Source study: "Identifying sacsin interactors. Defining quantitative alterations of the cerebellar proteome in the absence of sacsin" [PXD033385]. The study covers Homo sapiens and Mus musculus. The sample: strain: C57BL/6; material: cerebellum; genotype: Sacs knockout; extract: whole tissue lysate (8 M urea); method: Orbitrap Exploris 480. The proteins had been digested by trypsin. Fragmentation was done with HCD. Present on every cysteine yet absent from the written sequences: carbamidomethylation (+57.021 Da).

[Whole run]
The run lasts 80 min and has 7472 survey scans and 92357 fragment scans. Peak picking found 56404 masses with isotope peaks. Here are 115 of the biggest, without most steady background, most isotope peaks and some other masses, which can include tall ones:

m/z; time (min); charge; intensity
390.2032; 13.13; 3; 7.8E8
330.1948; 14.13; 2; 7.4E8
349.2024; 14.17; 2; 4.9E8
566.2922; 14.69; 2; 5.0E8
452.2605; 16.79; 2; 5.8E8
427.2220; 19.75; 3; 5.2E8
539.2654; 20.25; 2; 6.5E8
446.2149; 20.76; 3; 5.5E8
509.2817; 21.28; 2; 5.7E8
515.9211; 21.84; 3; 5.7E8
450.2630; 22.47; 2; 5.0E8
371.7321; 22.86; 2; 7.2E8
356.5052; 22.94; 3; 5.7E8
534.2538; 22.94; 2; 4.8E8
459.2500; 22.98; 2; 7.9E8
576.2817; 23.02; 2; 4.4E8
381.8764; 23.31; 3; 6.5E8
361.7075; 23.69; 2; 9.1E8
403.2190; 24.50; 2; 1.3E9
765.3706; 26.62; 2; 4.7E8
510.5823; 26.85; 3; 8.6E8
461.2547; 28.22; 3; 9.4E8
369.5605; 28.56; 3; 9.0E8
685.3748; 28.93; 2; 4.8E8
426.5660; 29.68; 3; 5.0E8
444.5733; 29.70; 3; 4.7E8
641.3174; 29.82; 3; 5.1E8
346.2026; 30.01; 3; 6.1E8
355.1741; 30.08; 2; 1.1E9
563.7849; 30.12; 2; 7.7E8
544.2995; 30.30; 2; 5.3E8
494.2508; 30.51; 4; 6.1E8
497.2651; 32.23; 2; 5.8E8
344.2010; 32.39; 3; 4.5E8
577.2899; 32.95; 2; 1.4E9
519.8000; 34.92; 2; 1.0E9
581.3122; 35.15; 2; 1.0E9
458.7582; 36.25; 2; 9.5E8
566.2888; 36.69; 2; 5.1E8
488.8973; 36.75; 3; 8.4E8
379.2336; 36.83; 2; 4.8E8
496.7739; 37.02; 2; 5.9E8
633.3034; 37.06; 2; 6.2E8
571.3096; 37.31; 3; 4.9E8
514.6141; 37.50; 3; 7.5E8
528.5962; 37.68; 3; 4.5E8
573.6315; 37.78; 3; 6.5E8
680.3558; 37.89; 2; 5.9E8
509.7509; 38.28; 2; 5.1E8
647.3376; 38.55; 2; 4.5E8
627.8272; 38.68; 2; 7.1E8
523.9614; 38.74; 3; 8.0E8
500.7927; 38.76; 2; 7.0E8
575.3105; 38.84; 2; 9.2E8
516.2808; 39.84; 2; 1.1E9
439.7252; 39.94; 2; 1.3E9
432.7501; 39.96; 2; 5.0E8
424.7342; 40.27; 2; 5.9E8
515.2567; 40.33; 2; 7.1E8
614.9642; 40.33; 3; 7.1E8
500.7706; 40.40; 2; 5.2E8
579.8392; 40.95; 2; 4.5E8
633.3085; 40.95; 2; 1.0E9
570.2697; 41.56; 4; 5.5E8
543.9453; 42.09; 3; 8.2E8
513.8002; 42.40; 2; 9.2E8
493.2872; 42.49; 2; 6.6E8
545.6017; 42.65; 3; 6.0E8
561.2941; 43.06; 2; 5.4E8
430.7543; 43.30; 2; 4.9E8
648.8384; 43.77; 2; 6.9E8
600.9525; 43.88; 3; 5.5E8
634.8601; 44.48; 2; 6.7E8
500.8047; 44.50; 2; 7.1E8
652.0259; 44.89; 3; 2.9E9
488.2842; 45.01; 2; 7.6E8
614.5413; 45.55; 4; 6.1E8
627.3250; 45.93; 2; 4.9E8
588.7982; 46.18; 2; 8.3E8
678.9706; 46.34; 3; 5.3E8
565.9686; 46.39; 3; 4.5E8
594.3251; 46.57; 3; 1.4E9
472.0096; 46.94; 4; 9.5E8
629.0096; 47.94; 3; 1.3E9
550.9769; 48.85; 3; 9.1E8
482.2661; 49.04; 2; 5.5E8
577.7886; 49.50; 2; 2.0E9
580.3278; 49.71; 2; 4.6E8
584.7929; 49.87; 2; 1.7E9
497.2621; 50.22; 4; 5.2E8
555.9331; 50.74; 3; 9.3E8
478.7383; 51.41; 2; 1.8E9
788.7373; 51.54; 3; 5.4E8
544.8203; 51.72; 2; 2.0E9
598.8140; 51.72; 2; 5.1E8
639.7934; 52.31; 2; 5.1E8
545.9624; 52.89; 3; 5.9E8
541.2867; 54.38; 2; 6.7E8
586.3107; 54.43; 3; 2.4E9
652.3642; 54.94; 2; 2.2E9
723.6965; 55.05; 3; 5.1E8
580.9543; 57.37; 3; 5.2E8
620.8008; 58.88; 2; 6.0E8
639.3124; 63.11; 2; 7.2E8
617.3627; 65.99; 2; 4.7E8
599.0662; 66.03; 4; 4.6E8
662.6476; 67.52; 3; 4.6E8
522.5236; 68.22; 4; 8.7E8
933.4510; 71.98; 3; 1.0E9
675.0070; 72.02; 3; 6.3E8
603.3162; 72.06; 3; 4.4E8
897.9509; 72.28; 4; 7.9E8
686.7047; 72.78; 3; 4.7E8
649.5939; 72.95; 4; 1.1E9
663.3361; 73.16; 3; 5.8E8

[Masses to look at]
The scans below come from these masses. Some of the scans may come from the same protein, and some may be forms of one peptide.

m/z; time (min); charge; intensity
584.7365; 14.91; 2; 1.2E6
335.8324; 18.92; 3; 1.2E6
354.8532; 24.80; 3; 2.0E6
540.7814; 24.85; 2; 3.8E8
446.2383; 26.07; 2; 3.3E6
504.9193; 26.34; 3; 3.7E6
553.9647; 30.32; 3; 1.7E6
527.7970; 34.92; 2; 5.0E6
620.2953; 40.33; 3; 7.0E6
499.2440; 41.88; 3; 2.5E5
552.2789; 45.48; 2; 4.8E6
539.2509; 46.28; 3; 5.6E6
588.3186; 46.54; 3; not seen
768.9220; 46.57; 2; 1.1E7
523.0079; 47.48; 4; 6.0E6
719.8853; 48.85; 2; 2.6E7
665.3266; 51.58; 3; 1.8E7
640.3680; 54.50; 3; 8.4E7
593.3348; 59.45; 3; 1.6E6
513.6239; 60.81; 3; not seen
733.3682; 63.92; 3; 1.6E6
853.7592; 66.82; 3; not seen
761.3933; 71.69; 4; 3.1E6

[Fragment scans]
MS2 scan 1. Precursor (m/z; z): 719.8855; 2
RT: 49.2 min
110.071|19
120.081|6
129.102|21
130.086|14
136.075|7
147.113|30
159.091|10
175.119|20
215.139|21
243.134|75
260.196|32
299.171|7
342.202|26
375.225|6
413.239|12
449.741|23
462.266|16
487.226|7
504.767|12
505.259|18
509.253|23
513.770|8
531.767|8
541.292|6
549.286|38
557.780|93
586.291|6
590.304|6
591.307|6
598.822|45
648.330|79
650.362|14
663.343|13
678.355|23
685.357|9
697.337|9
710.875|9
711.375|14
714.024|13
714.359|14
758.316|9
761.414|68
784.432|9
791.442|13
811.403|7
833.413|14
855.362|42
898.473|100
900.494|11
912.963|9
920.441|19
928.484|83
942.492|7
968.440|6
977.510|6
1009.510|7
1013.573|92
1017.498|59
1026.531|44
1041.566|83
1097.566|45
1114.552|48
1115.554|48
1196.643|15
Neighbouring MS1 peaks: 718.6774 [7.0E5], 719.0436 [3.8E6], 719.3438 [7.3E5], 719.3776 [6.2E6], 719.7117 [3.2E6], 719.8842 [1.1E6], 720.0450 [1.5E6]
What each peak is: y(8) = 898.473 | y(6) = 648.330 | b(2) = 243.134 | y(7) = 761.414 | y(10) = 1097.566 | y(11)++ = 598.822 | y(9) = 1026.531 | y(10)++ = 549.286 | b(3) = 342.202 | b(6) = 678.355 | y(8)++ = 449.741 | a(2) = 215.139 | y(1) = 175.119 | imm. H = 110.071 | y(9)-NH3++ = 505.259 | y(4) = 462.266 | y(11) = 1196.643 | a(6) = 650.362 | prec-NH3++ = 711.375 | b(7) = 791.442 | y(12)++ = 663.343 | y(9)-H2O++ = 504.767 | b(4) = 413.239 | prec-H2O++ = 710.875 | y(9)++ = 513.770 | y(9)-NH3 = 1009.510 | VAQ internal = 299.171 | b(9) = 977.510 | y(5) = 591.307 | b(5) = 541.292 | y(11)-NH3++ = 590.304
Potential peptides:
  LEVAQHLGESTVR (very high, 99%)
Source protein: ATP synthase F(1) complex catalytic subunit beta, mitochondrial (Atp5f1b, P56480)

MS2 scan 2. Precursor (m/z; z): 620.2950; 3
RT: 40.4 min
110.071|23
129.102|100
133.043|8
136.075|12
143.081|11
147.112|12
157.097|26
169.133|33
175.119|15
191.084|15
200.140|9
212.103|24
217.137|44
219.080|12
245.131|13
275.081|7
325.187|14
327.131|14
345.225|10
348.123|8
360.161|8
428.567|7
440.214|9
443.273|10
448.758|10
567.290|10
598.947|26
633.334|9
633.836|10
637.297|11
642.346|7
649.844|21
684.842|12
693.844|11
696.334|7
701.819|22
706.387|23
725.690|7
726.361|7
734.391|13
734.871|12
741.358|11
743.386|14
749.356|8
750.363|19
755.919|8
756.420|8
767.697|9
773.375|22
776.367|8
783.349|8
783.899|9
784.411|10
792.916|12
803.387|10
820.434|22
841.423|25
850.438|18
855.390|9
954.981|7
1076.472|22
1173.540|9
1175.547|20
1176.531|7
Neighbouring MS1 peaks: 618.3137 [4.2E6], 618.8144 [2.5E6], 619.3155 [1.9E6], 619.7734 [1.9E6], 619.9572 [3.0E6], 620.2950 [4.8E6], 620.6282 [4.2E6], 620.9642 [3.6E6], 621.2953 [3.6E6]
What each peak is: a(2) = 217.137 | imm. H = 110.071 | y(9) = 1076.472 | y(10) = 1175.547 | y(13)++ = 750.363 | y(1) = 175.119 | DPN internal = 327.131 | PNI internal = 325.187 | b(2) = 245.131 | imm. Y = 136.075 | y(13)-H2O++ = 741.358 | y(3) = 345.225 | DPNI internal = 440.214 | b(3) = 360.161 | y(6) = 776.367
Potential peptides:
  IMDPNIVGNEH[+15.9949]YDVAR (low, 40%)
Source protein: ATP synthase F(1) complex catalytic subunit beta, mitochondrial (Atp5f1b, P56480), if the peptide is right

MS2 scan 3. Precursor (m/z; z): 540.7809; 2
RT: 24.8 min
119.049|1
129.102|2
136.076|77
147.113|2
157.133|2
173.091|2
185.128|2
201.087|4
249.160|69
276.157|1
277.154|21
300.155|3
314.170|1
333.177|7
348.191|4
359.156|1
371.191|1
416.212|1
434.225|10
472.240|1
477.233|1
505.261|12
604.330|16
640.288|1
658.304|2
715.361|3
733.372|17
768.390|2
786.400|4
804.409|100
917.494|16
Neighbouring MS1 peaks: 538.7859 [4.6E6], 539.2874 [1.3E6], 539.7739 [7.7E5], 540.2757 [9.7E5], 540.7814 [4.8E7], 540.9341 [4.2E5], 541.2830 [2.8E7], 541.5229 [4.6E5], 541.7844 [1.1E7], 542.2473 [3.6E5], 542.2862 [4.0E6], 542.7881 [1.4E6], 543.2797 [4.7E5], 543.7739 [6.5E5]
What each peak is: y(8) = 804.409 | imm. Y = 136.076 | a(2) = 249.160 | b(2) = 277.154 | y(7) = 733.372 | y(9) = 917.494 | y(6) = 604.330 | y(5) = 505.261 | y(4) = 434.225 | y(3) = 333.177 | y(8)-H2O = 786.400 | AE internal = 201.087 | b(3) = 348.191 | AEV internal = 300.155 | y(7)-H2O = 715.361 | y(1) = 147.113 | LA internal = 185.128 | AT internal = 173.091 | LA-CO internal = 157.133 | y(1)-H2O = 129.102 | AEVA internal = 371.191 | y(2) = 276.157 | LAE internal = 314.170 | b(4) = 477.233 | ATGE internal = 359.156 | y(4)-H2O = 416.212
Potential peptides:
  YLAEVATGEK (very high, 99%)
Source protein: 14-3-3 protein gamma (Ywhag, P61982)

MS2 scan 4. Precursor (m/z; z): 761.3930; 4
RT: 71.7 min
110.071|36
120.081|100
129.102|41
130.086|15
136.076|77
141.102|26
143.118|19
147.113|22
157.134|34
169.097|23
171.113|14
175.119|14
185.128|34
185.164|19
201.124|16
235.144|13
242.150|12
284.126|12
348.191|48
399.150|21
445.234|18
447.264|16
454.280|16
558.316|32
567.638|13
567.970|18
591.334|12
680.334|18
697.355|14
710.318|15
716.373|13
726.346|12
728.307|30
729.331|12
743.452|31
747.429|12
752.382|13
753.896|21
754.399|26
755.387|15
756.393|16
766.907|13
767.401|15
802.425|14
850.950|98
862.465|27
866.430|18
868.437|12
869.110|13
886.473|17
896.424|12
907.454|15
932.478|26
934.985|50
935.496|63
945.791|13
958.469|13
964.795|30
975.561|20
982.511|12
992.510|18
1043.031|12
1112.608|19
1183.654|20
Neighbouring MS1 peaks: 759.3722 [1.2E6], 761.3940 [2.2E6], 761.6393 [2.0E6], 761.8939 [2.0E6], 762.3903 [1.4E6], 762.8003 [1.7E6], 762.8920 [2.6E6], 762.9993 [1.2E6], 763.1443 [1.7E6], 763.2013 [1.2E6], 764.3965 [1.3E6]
What each peak is: imm. F = 120.081 | y(16)++ = 850.950 | imm. Y = 136.076 | y(18)++ = 934.985 | b(3) = 348.191 | imm. H = 110.071 | a(2) = 157.134 | b(2) = 185.128 | y(5)-NH3 = 558.316 | y(8) = 862.465 | PA-CO internal = 141.102 | PA internal = 169.097 | PADD internal = 399.150 | y(11) = 1183.654 | y(9) = 975.561 | y(10) = 1112.608 | y(16)+++ iso1 = 567.970 | y(19)++ = 992.510 | y(17)++ = 886.473 | b(4) = 447.264 | TV internal = 201.124 | y(1) = 175.119 | y(15)++ = 802.425 | y(16)+++ = 567.638 | y(14)++ = 766.907 | y(13)++ = 716.373 | PAD internal = 284.126 | y(20)++ = 1043.031 | y(7) = 747.429
Potential peptides:
  AIYVPADDLTDPAPATTFAHLDATTVLSR (very high, 99%)
Source protein: ATP synthase F(1) complex catalytic subunit beta, mitochondrial (Atp5f1b, P56480)

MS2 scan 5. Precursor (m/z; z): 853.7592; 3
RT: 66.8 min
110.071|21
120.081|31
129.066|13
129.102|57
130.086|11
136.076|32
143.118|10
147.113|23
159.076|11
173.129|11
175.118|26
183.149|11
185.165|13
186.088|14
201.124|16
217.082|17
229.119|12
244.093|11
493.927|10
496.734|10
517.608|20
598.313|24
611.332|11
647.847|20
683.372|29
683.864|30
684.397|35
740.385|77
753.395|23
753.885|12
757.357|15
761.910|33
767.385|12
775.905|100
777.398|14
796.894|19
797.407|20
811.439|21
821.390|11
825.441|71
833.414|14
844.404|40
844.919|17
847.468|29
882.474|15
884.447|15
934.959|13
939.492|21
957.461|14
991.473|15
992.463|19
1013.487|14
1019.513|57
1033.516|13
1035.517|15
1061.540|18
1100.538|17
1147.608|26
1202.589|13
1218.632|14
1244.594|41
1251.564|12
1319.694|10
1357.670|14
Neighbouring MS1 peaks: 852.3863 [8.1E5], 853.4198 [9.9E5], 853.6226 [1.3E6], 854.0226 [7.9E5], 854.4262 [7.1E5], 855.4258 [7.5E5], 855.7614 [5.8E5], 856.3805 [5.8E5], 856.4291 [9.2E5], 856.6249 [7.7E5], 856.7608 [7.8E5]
What each peak is: y(14)-NH3++ = 775.905 | y(11) = 1244.594 | imm. Y = 136.076 | imm. F = 120.081 | y(1) = 175.118 | b(8) = 992.463 | y(9) = 1100.538 | y(7) = 884.447 | y(8) = 1013.487 | y(12) = 1357.670 | y(15)-NH3++ = 833.414 | y(18)++ = 1033.516 | b(10) = 1202.589 | b(8)++ = 496.734
Potential peptides:
  YMQAVRQDPLLGSSETFNSFLR (high, 90%)
Source protein: Sorting nexin-17 (Snx17, Q8BVL3)

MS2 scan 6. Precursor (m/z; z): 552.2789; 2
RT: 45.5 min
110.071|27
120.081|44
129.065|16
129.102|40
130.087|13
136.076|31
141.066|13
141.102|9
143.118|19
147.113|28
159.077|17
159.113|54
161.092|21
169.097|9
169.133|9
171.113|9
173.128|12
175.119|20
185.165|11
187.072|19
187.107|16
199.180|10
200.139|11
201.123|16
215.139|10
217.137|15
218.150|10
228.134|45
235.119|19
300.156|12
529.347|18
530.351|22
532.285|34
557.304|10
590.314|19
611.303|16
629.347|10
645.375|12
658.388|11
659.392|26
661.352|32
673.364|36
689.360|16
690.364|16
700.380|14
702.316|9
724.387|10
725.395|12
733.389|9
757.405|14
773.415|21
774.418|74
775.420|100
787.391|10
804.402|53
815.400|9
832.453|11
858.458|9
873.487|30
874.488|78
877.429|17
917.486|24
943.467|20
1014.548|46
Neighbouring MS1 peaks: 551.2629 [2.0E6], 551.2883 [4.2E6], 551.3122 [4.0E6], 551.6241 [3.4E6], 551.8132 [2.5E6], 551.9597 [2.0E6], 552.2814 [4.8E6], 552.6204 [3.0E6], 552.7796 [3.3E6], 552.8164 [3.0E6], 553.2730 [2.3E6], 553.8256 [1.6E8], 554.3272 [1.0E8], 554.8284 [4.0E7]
What each peak is: y(7) = 804.402 | y(6) = 673.364 | y(8) = 917.486 | y(2) = 161.092 | b(8) = 943.467 | b(2) = 187.072 | a(2) = 159.077 | b(3) = 300.156 | b(7) = 815.400 | b(6) = 702.316
Potential peptides:
  ADLMDRLQAA (very high, 99%)
Source protein: Heterogeneous nuclear ribonucleoprotein U (Hnrnpu, Q8VEK3)

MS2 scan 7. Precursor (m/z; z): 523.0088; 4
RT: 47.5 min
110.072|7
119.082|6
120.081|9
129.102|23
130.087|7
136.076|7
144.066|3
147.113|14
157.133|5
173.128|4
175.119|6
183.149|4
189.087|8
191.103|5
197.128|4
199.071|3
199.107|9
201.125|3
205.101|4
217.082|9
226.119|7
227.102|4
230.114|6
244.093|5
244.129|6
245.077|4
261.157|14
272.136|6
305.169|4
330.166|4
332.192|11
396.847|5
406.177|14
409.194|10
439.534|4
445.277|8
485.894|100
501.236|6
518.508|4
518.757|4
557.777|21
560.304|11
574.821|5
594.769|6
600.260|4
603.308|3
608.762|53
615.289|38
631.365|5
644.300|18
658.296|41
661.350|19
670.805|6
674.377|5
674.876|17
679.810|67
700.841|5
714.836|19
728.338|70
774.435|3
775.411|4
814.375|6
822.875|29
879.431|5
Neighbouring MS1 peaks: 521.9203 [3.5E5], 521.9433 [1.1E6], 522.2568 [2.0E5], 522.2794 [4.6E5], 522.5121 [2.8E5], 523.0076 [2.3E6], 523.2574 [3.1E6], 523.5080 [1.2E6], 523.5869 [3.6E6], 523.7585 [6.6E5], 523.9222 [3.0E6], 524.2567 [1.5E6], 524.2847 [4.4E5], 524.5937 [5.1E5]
What each peak is: b(9)++ = 608.762 | b(10)++ = 658.296 | b(13)++ = 822.875 | y(1)-H2O = 129.102 | y(6) = 661.350 | b(11)++ = 714.836 | y(1) = 147.113 | b(9)+++ = 406.177 | y(2) = 261.157 | y(5) = 560.304 | y(3) = 332.192 | b(3) = 409.194 | imm. F = 120.081 | y(4) = 445.277 | imm. H = 110.072 | y(1)-NH3 = 130.087 | y(2)-NH3 = 244.129 | b(2) = 272.136 | LTD internal = 330.166 | b(3)++ = 205.101 | prec-NH3++++ = 518.757 | prec-H2O++++ = 518.508 | y(7) = 774.435
Potential peptides:
  RDHMEDRFEVLTDLANK (very high, 99%)
Source protein: Protein phosphatase 1L (Ppm1l, Q8BHN0)

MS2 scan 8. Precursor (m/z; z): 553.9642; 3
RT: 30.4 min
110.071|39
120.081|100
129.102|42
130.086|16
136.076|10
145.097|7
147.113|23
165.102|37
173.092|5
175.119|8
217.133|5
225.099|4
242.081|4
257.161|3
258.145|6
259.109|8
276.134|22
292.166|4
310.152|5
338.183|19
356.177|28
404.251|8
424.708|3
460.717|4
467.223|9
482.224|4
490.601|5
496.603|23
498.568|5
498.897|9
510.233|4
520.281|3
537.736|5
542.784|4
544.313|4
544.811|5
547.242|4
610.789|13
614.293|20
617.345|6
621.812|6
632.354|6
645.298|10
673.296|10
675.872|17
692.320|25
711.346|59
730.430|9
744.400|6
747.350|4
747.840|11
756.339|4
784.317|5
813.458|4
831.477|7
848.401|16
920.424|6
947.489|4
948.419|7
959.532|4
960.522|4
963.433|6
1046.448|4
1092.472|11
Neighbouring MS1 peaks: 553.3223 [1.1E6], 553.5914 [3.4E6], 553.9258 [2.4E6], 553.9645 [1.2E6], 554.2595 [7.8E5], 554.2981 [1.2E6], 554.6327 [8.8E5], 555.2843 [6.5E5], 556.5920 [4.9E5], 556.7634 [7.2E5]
What each peak is: imm. F = 120.081 | y(1)-H2O = 129.102 | imm. H = 110.071 | y(14)+++ = 496.603 | y(1) = 147.113 | y(13)++ = 675.872 | y(1)-NH3 = 130.086 | y(4) = 404.251 | a(2) = 145.097 | TGV internal = 258.145 | y(14)++ = 744.400 | y(12)++ = 632.354 | b(2) = 173.092 | b(3) = 310.152 | y(15)+++ = 520.281
Potential peptides:
  TAHSSLALFRGDTGVK (high, 90%)
Source protein: SPRY domain-containing protein 4 (Spryd4, Q91WK1)
Probable second peptide in the scan: RLEAFLTQK (2+, m/z 553.32): b(5) = 617.345 | b(6) = 730.430 | b(7) = 831.477 | b(8) = 959.532

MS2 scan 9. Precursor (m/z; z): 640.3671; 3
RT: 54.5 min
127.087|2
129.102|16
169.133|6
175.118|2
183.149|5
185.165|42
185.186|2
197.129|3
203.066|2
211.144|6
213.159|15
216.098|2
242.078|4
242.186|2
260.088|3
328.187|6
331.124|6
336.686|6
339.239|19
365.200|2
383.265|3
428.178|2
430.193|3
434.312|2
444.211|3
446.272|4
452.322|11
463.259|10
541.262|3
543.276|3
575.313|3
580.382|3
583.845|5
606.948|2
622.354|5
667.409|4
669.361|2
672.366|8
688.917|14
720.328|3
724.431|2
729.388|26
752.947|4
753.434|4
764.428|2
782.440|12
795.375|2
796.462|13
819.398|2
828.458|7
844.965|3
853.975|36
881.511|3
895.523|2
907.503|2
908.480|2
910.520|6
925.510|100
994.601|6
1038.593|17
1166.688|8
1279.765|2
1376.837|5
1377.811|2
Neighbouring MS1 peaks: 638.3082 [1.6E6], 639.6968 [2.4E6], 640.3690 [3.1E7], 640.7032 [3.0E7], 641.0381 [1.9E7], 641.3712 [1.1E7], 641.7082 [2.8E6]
What each peak is: y(9) = 925.510 | a(2) = 185.165 | y(17)++ = 853.975 | y(7) = 729.388 | PIK internal = 339.239 | y(10) = 1038.593 | b(2) = 213.159 | y(13)++ = 688.917 | y(16)++ = 796.462 | PIKI internal = 452.322 | y(9)++ = 463.259 | y(6) = 672.366 | y(11) = 1166.688 | y(8) = 828.458 | y(18)++ = 910.520 | DSGA internal = 331.124 | b(3) = 328.187 | b(10) = 994.601 | y(6)++ = 336.686 | PV-CO internal = 169.133 | PI internal = 211.144 | PI-CO internal = 183.149 | y(11)++ = 583.845 | y(13) = 1376.837 | y(15)++ = 752.947 | DSG-H2O internal = 242.078 | y(4) = 446.272 | b(6) = 543.276 | y(5) = 575.313 | DSG internal = 260.088 | PV internal = 197.129 | b(9) = 881.511 | y(17)-H2O++ = 844.965 | y(7)++ = 365.200 | SGA internal = 216.098 | IK internal = 242.186 | y(14)++ = 724.431 | DS internal = 203.066 | y(12) = 1279.765 | y(9)-H2O = 907.503 | y(1) = 175.118 | y(9)-NH3 = 908.480
Potential peptides:
  VLDSGAPIKIPVGPETLGR (very high, 99%)
Source protein: ATP synthase F(1) complex catalytic subunit beta, mitochondrial (Atp5f1b, P56480)

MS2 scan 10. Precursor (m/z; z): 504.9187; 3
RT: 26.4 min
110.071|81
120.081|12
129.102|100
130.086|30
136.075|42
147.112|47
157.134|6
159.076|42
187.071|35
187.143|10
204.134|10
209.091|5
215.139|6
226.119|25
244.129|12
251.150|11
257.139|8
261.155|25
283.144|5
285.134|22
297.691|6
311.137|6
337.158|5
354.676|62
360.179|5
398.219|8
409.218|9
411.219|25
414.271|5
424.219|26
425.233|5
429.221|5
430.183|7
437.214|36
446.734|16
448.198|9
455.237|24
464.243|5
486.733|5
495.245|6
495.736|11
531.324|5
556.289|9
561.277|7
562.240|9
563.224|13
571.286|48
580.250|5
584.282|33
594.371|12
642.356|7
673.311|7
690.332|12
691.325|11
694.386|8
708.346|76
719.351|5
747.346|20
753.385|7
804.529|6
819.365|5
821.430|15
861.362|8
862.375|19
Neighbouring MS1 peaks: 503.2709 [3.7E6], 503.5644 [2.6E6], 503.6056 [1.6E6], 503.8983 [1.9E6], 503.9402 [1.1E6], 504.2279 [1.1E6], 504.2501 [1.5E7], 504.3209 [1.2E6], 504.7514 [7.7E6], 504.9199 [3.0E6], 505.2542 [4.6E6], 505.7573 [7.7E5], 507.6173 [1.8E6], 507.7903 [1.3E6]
What each peak is: y(1)-H2O = 129.102 | y(1) = 147.112 | imm. Y = 136.075 | y(1)-NH3 = 130.086 | imm. F = 120.081 | y(2)-H2O = 244.129 | y(5) = 694.386 | b(4) = 561.277 | y(4) = 531.324 | b(6) = 819.365
Potential peptides:
  QREFEEYIRDK (very high, 99%)
Source protein: Transcription elongation regulator 1 (Tcerg1, Q8CGF7)
Probable second peptide in the scan: DAIHFYNK (2+, m/z 504.25): b(2) = 187.071 | y(2) = 261.155 | y(3) = 424.219 | b(4) = 437.214 | y(4) = 571.286 | b(5) = 584.282 | y(5) = 708.346 | b(6) = 747.346 | y(6) = 821.430

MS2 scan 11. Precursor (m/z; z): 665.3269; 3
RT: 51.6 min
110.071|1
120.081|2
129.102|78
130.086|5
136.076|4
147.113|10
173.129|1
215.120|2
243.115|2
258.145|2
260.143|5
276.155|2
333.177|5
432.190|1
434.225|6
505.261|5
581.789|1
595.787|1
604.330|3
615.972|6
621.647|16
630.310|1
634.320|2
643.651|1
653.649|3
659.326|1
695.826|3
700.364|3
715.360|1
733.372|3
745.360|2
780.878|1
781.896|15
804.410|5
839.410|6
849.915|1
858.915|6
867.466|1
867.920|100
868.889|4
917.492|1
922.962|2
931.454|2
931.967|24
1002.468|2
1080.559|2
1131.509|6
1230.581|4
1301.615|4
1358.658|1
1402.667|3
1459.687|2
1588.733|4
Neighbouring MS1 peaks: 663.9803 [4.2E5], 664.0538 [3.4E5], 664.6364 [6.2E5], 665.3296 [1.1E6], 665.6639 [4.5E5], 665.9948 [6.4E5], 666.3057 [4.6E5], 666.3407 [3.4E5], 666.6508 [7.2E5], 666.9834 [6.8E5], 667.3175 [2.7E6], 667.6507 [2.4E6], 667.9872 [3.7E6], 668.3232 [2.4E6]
Compared with scan 3, the neutral mass is about 913.41 Da heavier. Recurring here: that scan's y(2), y(3), y(4), y(5), y(6), y(7), y(8) and y(9).
What each peak is: y(15)++ = 867.920 | y(1)-H2O = 129.102 | y(16)++ = 931.967 | y(16)+++ = 621.647 | y(13)++ = 781.896 | y(1) = 147.113 | y(14)++ = 839.410 | y(15)-H2O++ = 858.915 | y(4) = 434.225 | y(8) = 804.410 | y(3) = 333.177 | y(5) = 505.261 | b(2) = 260.143 | y(1)-NH3 = 130.086 | imm. Y = 136.076 | y(6) = 604.330 | y(7) = 733.372 | b(11)++ = 695.826 | y(12)++ = 700.364 | b(2)-NH3 = 243.115 | b(12)++ = 745.360 | y(10) = 1080.559 | y(16)-H2O++ = 922.962 | y(2)-H2O = 258.145 | y(2) = 276.155 | y(7)-H2O = 715.360 | b(4) = 432.190 | y(9) = 917.492 | b(9)++ = 595.787 | b(13)++ = 780.878 | prec-H2O+++ = 659.326
Potential peptides:
  MKGDYYRYLAEVATGEK (very high, 99%)
Source protein: 14-3-3 protein gamma (Ywhag, P61982)

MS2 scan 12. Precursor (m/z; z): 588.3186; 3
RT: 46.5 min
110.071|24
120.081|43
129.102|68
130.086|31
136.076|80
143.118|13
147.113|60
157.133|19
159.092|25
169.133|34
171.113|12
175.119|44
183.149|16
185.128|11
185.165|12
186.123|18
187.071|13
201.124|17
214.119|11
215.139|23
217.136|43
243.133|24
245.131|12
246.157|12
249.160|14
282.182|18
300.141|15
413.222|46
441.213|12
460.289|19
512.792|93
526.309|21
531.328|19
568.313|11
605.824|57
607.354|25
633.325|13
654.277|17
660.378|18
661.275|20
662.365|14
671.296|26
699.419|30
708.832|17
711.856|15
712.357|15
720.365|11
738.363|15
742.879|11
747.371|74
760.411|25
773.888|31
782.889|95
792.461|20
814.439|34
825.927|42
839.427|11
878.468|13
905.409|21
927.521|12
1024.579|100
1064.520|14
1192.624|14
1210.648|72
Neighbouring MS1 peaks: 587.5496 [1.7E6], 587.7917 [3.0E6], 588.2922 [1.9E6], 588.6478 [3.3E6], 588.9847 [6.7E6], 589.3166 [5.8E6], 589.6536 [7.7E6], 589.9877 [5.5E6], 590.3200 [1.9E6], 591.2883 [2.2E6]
What each peak is: no assignments
Potential peptides: not identified

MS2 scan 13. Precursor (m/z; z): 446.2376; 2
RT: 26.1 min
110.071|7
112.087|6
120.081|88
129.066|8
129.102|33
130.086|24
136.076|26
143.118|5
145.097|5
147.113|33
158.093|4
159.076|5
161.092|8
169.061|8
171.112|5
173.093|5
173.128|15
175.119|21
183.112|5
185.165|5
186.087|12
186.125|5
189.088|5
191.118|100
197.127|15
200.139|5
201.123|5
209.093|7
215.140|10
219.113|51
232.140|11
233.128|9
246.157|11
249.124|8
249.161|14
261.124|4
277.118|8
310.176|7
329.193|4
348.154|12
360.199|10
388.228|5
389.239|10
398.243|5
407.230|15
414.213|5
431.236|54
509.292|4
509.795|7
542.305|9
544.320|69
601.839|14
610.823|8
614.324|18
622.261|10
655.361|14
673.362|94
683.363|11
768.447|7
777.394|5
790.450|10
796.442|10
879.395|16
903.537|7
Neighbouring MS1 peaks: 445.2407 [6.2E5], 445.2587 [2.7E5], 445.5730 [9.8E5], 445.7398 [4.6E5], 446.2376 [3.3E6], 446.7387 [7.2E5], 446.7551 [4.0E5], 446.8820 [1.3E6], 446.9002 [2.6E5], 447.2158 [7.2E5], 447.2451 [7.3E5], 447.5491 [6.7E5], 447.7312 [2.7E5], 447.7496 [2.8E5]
What each peak is: a(2) = 191.118 | y(6) = 673.362 | imm. F = 120.081 | y(5) = 544.320 | y(4) = 431.236 | b(2) = 219.113 | y(1) = 175.119 | b(3) = 348.154 | QG internal = 186.087 | y(2) = 232.140 | y(3) = 360.199 | FE-CO internal = 249.124 | FE internal = 277.118 | imm. R-NH3 = 112.087 | y(4)-NH3 = 414.213 | y(1)-NH3 = 158.093
Potential peptides:
  AFEIAQGR (very high, 99%)
Source protein: Acyl-Coenzyme A dehydrogenase family, member 12 (Acad12, D3Z7X0)

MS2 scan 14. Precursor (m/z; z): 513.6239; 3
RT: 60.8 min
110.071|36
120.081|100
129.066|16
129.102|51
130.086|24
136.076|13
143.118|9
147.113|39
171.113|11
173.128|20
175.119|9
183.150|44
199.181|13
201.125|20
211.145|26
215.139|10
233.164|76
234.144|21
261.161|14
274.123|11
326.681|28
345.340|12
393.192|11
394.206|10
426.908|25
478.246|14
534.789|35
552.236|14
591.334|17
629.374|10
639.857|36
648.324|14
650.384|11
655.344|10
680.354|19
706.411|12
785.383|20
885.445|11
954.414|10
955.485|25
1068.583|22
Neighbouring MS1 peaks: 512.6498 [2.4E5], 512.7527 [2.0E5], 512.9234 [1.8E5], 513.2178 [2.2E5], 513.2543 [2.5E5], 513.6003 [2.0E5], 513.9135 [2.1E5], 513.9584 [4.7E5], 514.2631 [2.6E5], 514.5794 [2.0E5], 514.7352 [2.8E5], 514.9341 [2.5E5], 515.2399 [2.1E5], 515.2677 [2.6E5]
What each peak is: imm. F = 120.081 | a(2) = 233.164 | y(1)-H2O = 129.102 | PL-CO internal = 183.150 | y(1) = 147.113 | y(12)++ = 639.857 | imm. H = 110.071 | y(10)++ = 534.789 | PL internal = 211.145 | y(12)+++ = 426.908 | y(9) = 955.485 | y(1)-NH3 = 130.086 | y(10) = 1068.583 | y(2) = 234.144 | y(7) = 785.383 | LS-CO internal = 173.128 | LS internal = 201.125 | y(11)++ = 591.334 | y(9)++ = 478.246 | y(6) = 648.324 | b(2) = 261.161 | LG internal = 171.113 | y(7)++ = 393.192 | LG-CO internal = 143.118
Potential peptides:
  IFPLLGLHEDGLSK (very high, 99%)
Source protein: Conserved oligomeric Golgi complex subunit 4 (Cog4, Q8R1U1)

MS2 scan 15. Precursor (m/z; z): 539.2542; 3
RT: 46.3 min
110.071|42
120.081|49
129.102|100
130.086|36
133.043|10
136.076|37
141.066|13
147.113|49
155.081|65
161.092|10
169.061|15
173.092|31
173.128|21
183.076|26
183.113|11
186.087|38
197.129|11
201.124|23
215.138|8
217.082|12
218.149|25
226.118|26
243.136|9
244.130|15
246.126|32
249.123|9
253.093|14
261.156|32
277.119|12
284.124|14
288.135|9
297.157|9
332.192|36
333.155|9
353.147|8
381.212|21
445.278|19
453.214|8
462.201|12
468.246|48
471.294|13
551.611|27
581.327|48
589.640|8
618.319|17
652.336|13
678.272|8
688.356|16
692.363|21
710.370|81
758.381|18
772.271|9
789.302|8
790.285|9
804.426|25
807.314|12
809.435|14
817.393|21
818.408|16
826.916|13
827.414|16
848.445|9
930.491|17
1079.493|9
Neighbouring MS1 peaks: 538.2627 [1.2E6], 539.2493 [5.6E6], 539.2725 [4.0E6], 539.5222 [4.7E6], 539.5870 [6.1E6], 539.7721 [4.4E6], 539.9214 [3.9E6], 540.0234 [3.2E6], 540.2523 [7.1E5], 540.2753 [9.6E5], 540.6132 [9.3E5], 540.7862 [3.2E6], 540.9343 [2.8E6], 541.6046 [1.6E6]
What each peak is: y(1)-H2O = 129.102 | y(6) = 710.370 | y(1) = 147.113 | imm. F = 120.081 | y(5) = 581.327 | y(4) = 468.246 | b(2) = 186.087 | imm. Y = 136.076 | y(1)-NH3 = 130.086 | y(2) = 218.149 | y(2)-NH3 = 201.124 | y(3) = 381.212 | y(6)-H2O = 692.363 | b(2)-NH3 = 169.061 | y(7) = 809.435 | b(4) = 462.201 | b(7) = 807.314 | b(3) = 333.155 | b(7)-NH3 = 790.285 | b(7)-H2O = 789.302 | b(6) = 678.272
Potential peptides:
  ANFETDEVELSYAK (very high, 99%)
Source protein: Heterogeneous nuclear ribonucleoprotein U (Hnrnpu, Q8VEK3)

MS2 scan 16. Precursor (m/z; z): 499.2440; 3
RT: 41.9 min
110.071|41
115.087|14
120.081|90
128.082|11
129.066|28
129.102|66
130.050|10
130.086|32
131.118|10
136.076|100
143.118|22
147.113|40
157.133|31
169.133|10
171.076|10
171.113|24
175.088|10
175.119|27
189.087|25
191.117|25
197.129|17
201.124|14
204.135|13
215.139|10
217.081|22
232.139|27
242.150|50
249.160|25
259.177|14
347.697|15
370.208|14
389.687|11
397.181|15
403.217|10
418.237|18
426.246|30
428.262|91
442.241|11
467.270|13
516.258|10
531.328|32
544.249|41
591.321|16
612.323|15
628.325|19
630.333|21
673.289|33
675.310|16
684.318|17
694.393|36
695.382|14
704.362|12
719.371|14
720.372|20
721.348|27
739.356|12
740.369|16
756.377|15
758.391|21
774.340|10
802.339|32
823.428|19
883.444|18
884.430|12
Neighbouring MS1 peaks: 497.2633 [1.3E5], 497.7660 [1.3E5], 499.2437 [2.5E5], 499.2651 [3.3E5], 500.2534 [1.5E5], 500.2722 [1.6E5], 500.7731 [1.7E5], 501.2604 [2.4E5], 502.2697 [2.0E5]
Against scan 10, this peptide measures about 17.02 Da lighter. Recurring here: that scan's y(1), y(4) and y(5). Shifted by that mass: that scan's b(4) to 544.249, b(6) to 802.339.
What each peak is: imm. Y = 136.076 | imm. F = 120.081 | y(1)-H2O = 129.102 | b(4) = 544.249 | y(1) = 147.113 | y(5) = 694.393 | b(5) = 673.289 | y(4) = 531.328 | y(1)-NH3 = 130.086 | b(6) = 802.339 | y(6) = 823.428 | y(3) = 418.237 | b(10)++ = 675.310 | b(3) = 397.181 | y(5)++ = 347.697 | a(4) = 516.258 | y(6)-H2O++ = 403.217 | a(6) = 774.340
Potential peptides:
  [-17.0265]-QREFEEYIRDK (very high, 99%)
Source protein: Transcription elongation regulator 1 (Tcerg1, Q8CGF7)

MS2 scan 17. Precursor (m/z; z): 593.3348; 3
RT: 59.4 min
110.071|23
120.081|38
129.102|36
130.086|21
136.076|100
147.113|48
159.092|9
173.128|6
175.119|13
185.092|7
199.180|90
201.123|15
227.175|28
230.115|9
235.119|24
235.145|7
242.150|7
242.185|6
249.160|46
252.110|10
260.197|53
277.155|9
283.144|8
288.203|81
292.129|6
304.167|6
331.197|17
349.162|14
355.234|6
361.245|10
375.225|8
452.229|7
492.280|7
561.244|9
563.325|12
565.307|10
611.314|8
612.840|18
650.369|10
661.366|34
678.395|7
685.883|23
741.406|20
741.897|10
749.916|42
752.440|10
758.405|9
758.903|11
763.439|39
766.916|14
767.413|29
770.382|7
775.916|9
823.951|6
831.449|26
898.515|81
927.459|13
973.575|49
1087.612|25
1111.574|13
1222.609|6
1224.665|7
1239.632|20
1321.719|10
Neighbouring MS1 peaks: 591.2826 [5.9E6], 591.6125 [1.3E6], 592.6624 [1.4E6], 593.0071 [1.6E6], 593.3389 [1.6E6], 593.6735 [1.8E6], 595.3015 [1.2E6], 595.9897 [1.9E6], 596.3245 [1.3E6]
What each peak is: imm. Y = 136.076 | y(2) = 260.197 | y(1) = 147.113 | a(2) = 249.160 | y(13)++ = 749.916 | y(1)-H2O = 129.102 | y(7) = 831.449 | y(12)++ = 685.883 | y(1)-NH3 = 130.086 | y(13)-NH3++ = 741.406 | y(11)++ = 650.369 | b(2) = 277.155 | y(3) = 375.225 | y(2)-H2O = 242.185
Potential peptides:
  LYQAIQRADDILDLK at M+3 (high, 90%)
Source protein: Conserved oligomeric Golgi complex subunit 4 (Cog4, Q8R1U1)
Probable second peptide in the scan: LLQTPHNPISLAMTLK (3+, m/z 593.01): b(2) = 227.175 | b(3) = 355.234 | y(3) = 361.245 | y(5) = 563.325 | y(7) = 763.439 | y(9) = 973.575

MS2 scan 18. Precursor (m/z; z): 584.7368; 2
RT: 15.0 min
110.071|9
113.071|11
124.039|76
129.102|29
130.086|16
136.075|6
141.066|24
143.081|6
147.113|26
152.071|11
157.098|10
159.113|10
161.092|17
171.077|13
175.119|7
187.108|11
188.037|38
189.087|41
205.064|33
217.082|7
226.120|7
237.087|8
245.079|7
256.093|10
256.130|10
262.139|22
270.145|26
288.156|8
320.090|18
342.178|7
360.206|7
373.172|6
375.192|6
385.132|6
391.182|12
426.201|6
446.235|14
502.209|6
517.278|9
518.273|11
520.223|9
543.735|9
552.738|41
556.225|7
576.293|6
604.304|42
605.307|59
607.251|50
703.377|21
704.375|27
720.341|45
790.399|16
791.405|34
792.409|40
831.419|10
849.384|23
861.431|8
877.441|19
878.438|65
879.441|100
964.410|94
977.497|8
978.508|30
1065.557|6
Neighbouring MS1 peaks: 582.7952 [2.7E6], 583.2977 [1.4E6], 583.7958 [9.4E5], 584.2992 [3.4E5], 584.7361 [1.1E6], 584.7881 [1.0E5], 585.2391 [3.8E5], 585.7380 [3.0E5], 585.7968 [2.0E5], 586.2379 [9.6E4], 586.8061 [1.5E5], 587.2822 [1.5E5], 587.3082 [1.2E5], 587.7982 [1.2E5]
What each peak is: y(8) = 964.410 | y(5) = 607.251 | y(6) = 720.341 | prec-CH4SO++ = 552.738 | b(2) = 205.064 | y(1)-H2O = 129.102 | y(1) = 147.113 | b(2)-CH4SO = 141.066 | y(7) = 849.384 | y(2) = 262.139 | b(3) = 320.090 | y(1)-NH3 = 130.086 | y(3) = 391.182 | b(3)-CH4SO = 256.093 | y(4) = 520.223 | y(9)++ = 556.225 | y(3)-H2O = 373.172 | y(4)-H2O = 502.209 | b(4)-CH4SO = 385.132
Potential peptides:
  GM[+15.9949]DELSEEDK (very high, 99%)
Source protein: ATP synthase F(1) complex catalytic subunit beta, mitochondrial (Atp5f1b, P56480)

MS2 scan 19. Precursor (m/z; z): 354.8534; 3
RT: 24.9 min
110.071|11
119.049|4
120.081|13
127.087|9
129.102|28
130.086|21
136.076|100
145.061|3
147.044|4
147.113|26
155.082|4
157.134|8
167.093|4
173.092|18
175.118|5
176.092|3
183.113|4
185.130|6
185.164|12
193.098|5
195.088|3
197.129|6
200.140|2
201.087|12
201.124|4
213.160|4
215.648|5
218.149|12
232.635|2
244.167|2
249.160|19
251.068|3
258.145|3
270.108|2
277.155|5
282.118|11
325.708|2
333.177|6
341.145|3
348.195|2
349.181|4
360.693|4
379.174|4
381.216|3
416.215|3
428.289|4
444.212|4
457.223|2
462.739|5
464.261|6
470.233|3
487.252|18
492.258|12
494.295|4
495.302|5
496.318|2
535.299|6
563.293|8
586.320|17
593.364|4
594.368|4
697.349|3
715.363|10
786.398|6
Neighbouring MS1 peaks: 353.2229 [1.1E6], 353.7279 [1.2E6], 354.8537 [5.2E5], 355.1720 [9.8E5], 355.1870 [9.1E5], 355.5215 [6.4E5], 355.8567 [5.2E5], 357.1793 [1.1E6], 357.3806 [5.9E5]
Relative to scan 3, the neutral mass is about 18.01 Da lighter. Recurring here: scan 3's b(2), b(3), y(1) and y(3). Shifted by that mass: scan 3's y(4) to 416.215, y(5) to 487.252, y(6) to 586.320, y(7) to 715.363, y(8) to 786.398.
What each peak is: imm. Y = 136.076 | y(1)-H2O = 129.102 | y(1) = 147.113 | y(1)-NH3 = 130.086 | a(2) = 249.160 | y(5) = 487.252 | AE-CO internal = 173.092 | y(6) = 586.320 | AE internal = 201.087 | y(7) = 715.363 | AT[-18.0106]-CO internal = 127.087 | LA-CO internal = 157.134 | y(8) = 786.398 | y(3) = 333.177 | LA internal = 185.130 | b(2) = 277.155 | AT[-18.0106] internal = 155.082 | prec-NH3+++ = 349.181 | y(3)++ = 167.093 | AT[-18.0106]GE internal = 341.145 | y(4) = 416.215 | y(7)-H2O = 697.349 | y(2)-H2O = 258.145 | b(3) = 348.195 | T[-18.0106]GE internal = 270.108
Potential peptides:
  YLAEVAT[-18.0106]GEK (high, 90%)
Source protein: 14-3-3 protein gamma (Ywhag, P61982)

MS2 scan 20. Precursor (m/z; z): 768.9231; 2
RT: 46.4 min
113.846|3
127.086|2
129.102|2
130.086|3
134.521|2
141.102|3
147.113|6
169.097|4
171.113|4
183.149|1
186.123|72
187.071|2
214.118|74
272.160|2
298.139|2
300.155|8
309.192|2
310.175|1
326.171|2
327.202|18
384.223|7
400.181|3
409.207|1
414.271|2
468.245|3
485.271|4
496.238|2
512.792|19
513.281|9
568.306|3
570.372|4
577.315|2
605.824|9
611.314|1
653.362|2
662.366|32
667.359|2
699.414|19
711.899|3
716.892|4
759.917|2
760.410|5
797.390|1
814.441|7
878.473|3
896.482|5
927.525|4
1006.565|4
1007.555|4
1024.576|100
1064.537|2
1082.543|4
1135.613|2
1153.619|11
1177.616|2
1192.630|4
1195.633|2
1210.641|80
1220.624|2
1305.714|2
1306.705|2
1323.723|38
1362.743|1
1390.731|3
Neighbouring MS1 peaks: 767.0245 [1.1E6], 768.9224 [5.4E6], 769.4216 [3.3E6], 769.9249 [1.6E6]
What each peak is: y(9) = 1024.576 | y(11) = 1210.641 | b(2) = 214.118 | a(2) = 186.123 | y(12) = 1323.723 | y(12)++ = 662.366 | y(9)++ = 512.792 | y(6) = 699.414 | b(3) = 327.202 | y(10) = 1153.619 | y(11)++ = 605.824 | IGE internal = 300.155 | b(4) = 384.223 | y(7) = 814.441 | y(1) = 147.113 | prec-NH3++ = 760.410 | y(11)-H2O = 1192.630 | IG internal = 171.113 | y(9)-NH3 = 1007.555 | y(5) = 570.372 | y(8) = 927.525 | y(9)-H2O = 1006.565 | b(13) = 1390.731 | y(13)++ = 711.899 | y(10)-H2O++ = 568.306 | y(1)-NH3 = 130.086 | y(10)++ = 577.315 | y(1)-H2O = 129.102 | b(5)-NH3 = 496.238 | y(12)-H2O++ = 653.362 | y(4) = 414.271 | b(3)-H2O = 309.192 | y(12)-NH3 = 1306.705 | PID internal = 326.171 | y(12)-H2O = 1305.714 | GE internal = 187.071 | y(10)-H2O = 1135.613 | prec-H2O++ = 759.917 | a(13) = 1362.743 | b(3)-NH3 = 310.175 | PIDER internal = 611.314
Potential peptides:
  NVIGEPIDERGPIK (very high, 99%)
Source protein: ATP synthase F(1) complex catalytic subunit beta, mitochondrial (Atp5f1b, P56480)

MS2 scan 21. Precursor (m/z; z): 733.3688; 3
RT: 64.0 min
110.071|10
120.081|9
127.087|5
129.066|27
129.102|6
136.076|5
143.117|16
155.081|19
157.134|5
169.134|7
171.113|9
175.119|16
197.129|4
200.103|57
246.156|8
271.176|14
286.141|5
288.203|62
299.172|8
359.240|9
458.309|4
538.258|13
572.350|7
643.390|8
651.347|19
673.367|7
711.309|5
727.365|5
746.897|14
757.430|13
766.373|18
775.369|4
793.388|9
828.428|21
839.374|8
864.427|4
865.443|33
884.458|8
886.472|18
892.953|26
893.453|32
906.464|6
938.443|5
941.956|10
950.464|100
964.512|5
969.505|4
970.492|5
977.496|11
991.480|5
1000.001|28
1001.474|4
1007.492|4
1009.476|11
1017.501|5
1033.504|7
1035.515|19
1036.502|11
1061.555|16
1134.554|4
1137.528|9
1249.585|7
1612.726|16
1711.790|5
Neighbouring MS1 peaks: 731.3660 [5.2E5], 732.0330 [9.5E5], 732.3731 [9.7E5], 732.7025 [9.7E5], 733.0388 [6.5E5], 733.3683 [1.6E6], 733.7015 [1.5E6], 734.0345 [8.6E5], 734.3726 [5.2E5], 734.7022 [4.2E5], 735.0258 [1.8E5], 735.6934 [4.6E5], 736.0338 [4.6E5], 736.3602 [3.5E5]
What each peak is: y(15)++ = 950.464 | y(2) = 288.203 | b(3) = 200.103 | y(7) = 865.443 | y(14)++ iso1 = 893.453 | y(16)++ = 1000.001 | b(2) = 129.066 | y(14)++ = 892.953 | y(13)++ = 828.428 | y(5) = 651.347 | y(17)++ = 1035.515 | y(6) = 766.373 | y(9) = 1061.555 | y(1) = 175.119 | AV-CO internal = 143.117 | y(2)-NH3 = 271.176 | y(12)++ = 746.897 | b(9) = 1009.476 | y(15)-NH3++ = 941.956 | b(10) = 1137.528 | imm. F = 120.081 | AV internal = 171.113 | b(4) = 299.172 | PV-CO internal = 169.134 | y(11)++ = 673.367 | y(8) = 964.512 | imm. Y = 136.076 | AVD internal = 286.141 | prec-H2O+++ = 727.365 | PV internal = 197.129
Potential peptides:
  GAAVDEYFRQPVVDTFDIR (very high, 99%)
Source protein: Histone-arginine methyltransferase CARM1 (Carm1, Q9WVG6)

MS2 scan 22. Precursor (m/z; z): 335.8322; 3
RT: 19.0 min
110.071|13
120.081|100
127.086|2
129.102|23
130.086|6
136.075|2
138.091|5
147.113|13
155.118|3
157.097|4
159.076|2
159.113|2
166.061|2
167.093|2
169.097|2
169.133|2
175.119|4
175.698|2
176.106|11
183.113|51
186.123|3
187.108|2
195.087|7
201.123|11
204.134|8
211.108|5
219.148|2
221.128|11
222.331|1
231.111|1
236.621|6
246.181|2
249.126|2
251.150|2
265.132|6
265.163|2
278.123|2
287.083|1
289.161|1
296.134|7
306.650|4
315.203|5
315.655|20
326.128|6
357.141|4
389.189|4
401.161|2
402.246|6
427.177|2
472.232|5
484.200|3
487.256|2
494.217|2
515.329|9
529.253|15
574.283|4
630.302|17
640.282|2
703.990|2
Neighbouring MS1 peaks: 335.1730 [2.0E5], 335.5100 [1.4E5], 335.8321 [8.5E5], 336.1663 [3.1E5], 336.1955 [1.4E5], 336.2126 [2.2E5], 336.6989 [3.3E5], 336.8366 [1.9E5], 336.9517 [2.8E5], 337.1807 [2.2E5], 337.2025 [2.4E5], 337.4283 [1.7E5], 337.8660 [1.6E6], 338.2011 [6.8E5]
What each peak is: imm. F = 120.081 | y(1)-H2O = 129.102 | y(6)++ = 315.655 | y(6) = 630.302 | y(5) = 529.253 | imm. H = 110.071 | y(1) = 147.113 | a(2) = 201.123 | y(2) = 204.134 | TGH internal = 296.134 | GH internal = 195.087 | y(5)++ = 265.132 | y(1)-NH3 = 130.086 | y(4)++ = 236.621 | GHM internal = 326.128 | b(2)-H2O = 211.108 | y(4) = 472.232 | y(7)++ = 389.189 | y(6)-H2O++ = 306.650 | y(2)-H2O = 186.123 | TGH-H2O internal = 278.123 | GH-CO internal = 167.093 | TGHM internal = 427.177 | TG internal = 159.076 | y(2)-NH3 = 187.108
Potential peptides:
  EVFTGHMGK (very high, 99%)
Source protein: ATP synthase F(1) complex catalytic subunit beta, mitochondrial (Atp5f1b, P56480)

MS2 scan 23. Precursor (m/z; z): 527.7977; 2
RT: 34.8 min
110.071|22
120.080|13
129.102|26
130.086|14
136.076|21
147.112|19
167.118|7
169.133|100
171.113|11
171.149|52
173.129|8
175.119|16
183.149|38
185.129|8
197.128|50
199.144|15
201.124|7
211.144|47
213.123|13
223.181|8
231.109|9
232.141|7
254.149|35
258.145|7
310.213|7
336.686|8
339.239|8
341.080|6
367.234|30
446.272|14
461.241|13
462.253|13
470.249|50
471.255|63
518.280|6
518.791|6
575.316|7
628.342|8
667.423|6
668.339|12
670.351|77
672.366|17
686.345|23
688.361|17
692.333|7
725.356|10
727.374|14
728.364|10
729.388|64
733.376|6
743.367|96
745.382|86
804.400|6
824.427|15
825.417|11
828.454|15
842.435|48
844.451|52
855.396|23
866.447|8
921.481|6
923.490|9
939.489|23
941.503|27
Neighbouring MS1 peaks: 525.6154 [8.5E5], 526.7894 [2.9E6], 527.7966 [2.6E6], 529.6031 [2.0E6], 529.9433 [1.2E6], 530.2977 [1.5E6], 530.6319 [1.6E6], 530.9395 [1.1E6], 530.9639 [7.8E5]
Against scan 9, this peptide measures about 864.50 Da lighter. The peaks in common include scan 9's y(1), y(4) and y(5).
What each peak is: y(7) = 745.382 | y(6)-H2O = 670.351 | y(9)++ = 471.255 | y(8) = 844.451 | b(2) = 211.144 | a(2) = 183.149 | PVG internal = 254.149 | b(4) = 367.234 | y(9) = 941.503 | y(6) = 688.361 | y(1) = 175.119 | y(7)-H2O = 727.374 | y(4) = 446.272 | y(9)-H2O++ = 462.253 | y(7)-NH3 = 728.364 | y(9)-H2O = 923.490 | a(4) = 339.239 | y(5) = 575.316 | b(3) = 310.213 | y(2) = 232.141 | prec-H2O++ = 518.791
Potential peptides:
  IPVGP[+15.9949]ETLGR (moderate, 75%)
Source protein: ATP synthase F(1) complex catalytic subunit beta, mitochondrial (Atp5f1b, P56480), if the peptide is right

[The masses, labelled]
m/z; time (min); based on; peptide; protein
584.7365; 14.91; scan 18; GM[+15.9949]DELSEEDK; Atp5f1b
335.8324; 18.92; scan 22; EVFTGHMGK; Atp5f1b
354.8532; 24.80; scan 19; YLAEVAT[-18.0106]GEK; Ywhag
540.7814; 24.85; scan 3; YLAEVATGEK; Ywhag
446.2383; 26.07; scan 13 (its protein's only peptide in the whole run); AFEIAQGR; Acad12 (rests on one peptide)
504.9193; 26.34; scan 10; QREFEEYIRDK; Tcerg1
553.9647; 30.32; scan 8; TAHSSLALFRGDTGVK; Spryd4
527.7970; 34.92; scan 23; IPVGP[+15.9949]ETLGR (uncertain); Atp5f1b, if the peptide is right
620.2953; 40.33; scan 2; IMDPNIVGNEH[+15.9949]YDVAR (only a guess); Atp5f1b, if the peptide is right
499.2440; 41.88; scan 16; [-17.0265]-QREFEEYIRDK; Tcerg1
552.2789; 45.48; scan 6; ADLMDRLQAA; Hnrnpu
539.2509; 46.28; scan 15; ANFETDEVELSYAK; Hnrnpu
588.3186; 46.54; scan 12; unknown; -
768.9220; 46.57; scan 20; NVIGEPIDERGPIK; Atp5f1b
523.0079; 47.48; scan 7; RDHMEDRFEVLTDLANK; Ppm1l
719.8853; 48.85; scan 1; LEVAQHLGESTVR; Atp5f1b
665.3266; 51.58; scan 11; MKGDYYRYLAEVATGEK; Ywhag
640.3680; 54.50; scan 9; VLDSGAPIKIPVGPETLGR; Atp5f1b
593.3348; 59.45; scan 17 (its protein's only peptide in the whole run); LYQAIQRADDILDLK at M+3; Cog4 (rests on one peptide)
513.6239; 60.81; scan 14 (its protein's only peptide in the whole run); IFPLLGLHEDGLSK; Cog4 (rests on one peptide)
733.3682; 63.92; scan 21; GAAVDEYFRQPVVDTFDIR; Carm1
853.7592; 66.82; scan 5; YMQAVRQDPLLGSSETFNSFLR; Snx17
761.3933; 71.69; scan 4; AIYVPADDLTDPAPATTFAHLDATTVLSR; Atp5f1b

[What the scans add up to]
- Scans 1, 4, 9, 18, 20 and 22: 6 peptides of ATP synthase F(1) complex catalytic subunit beta, mitochondrial (Atp5f1b, P56480). These scans cover residues 97-109, 125-143, 146-159, 359-387, 442-451 and 472-480 of its 529 residues. Scans 2 and 23 may belong here too.
- Scans 3, 11 and 19: 2 peptides of 14-3-3 protein gamma (Ywhag, P61982). These scans cover residues 126-142 of its 247 residues.
- Scans 6 and 15: 2 peptides of Heterogeneous nuclear ribonucleoprotein U (Hnrnpu, Q8VEK3). These scans cover residues 32-41 and 386-399 of its 800 residues.
- Scans 14 and 17: 2 peptides of Conserved oligomeric Golgi complex subunit 4 (Cog4, Q8R1U1). These scans cover residues 122-136 and 221-234 of its 785 residues.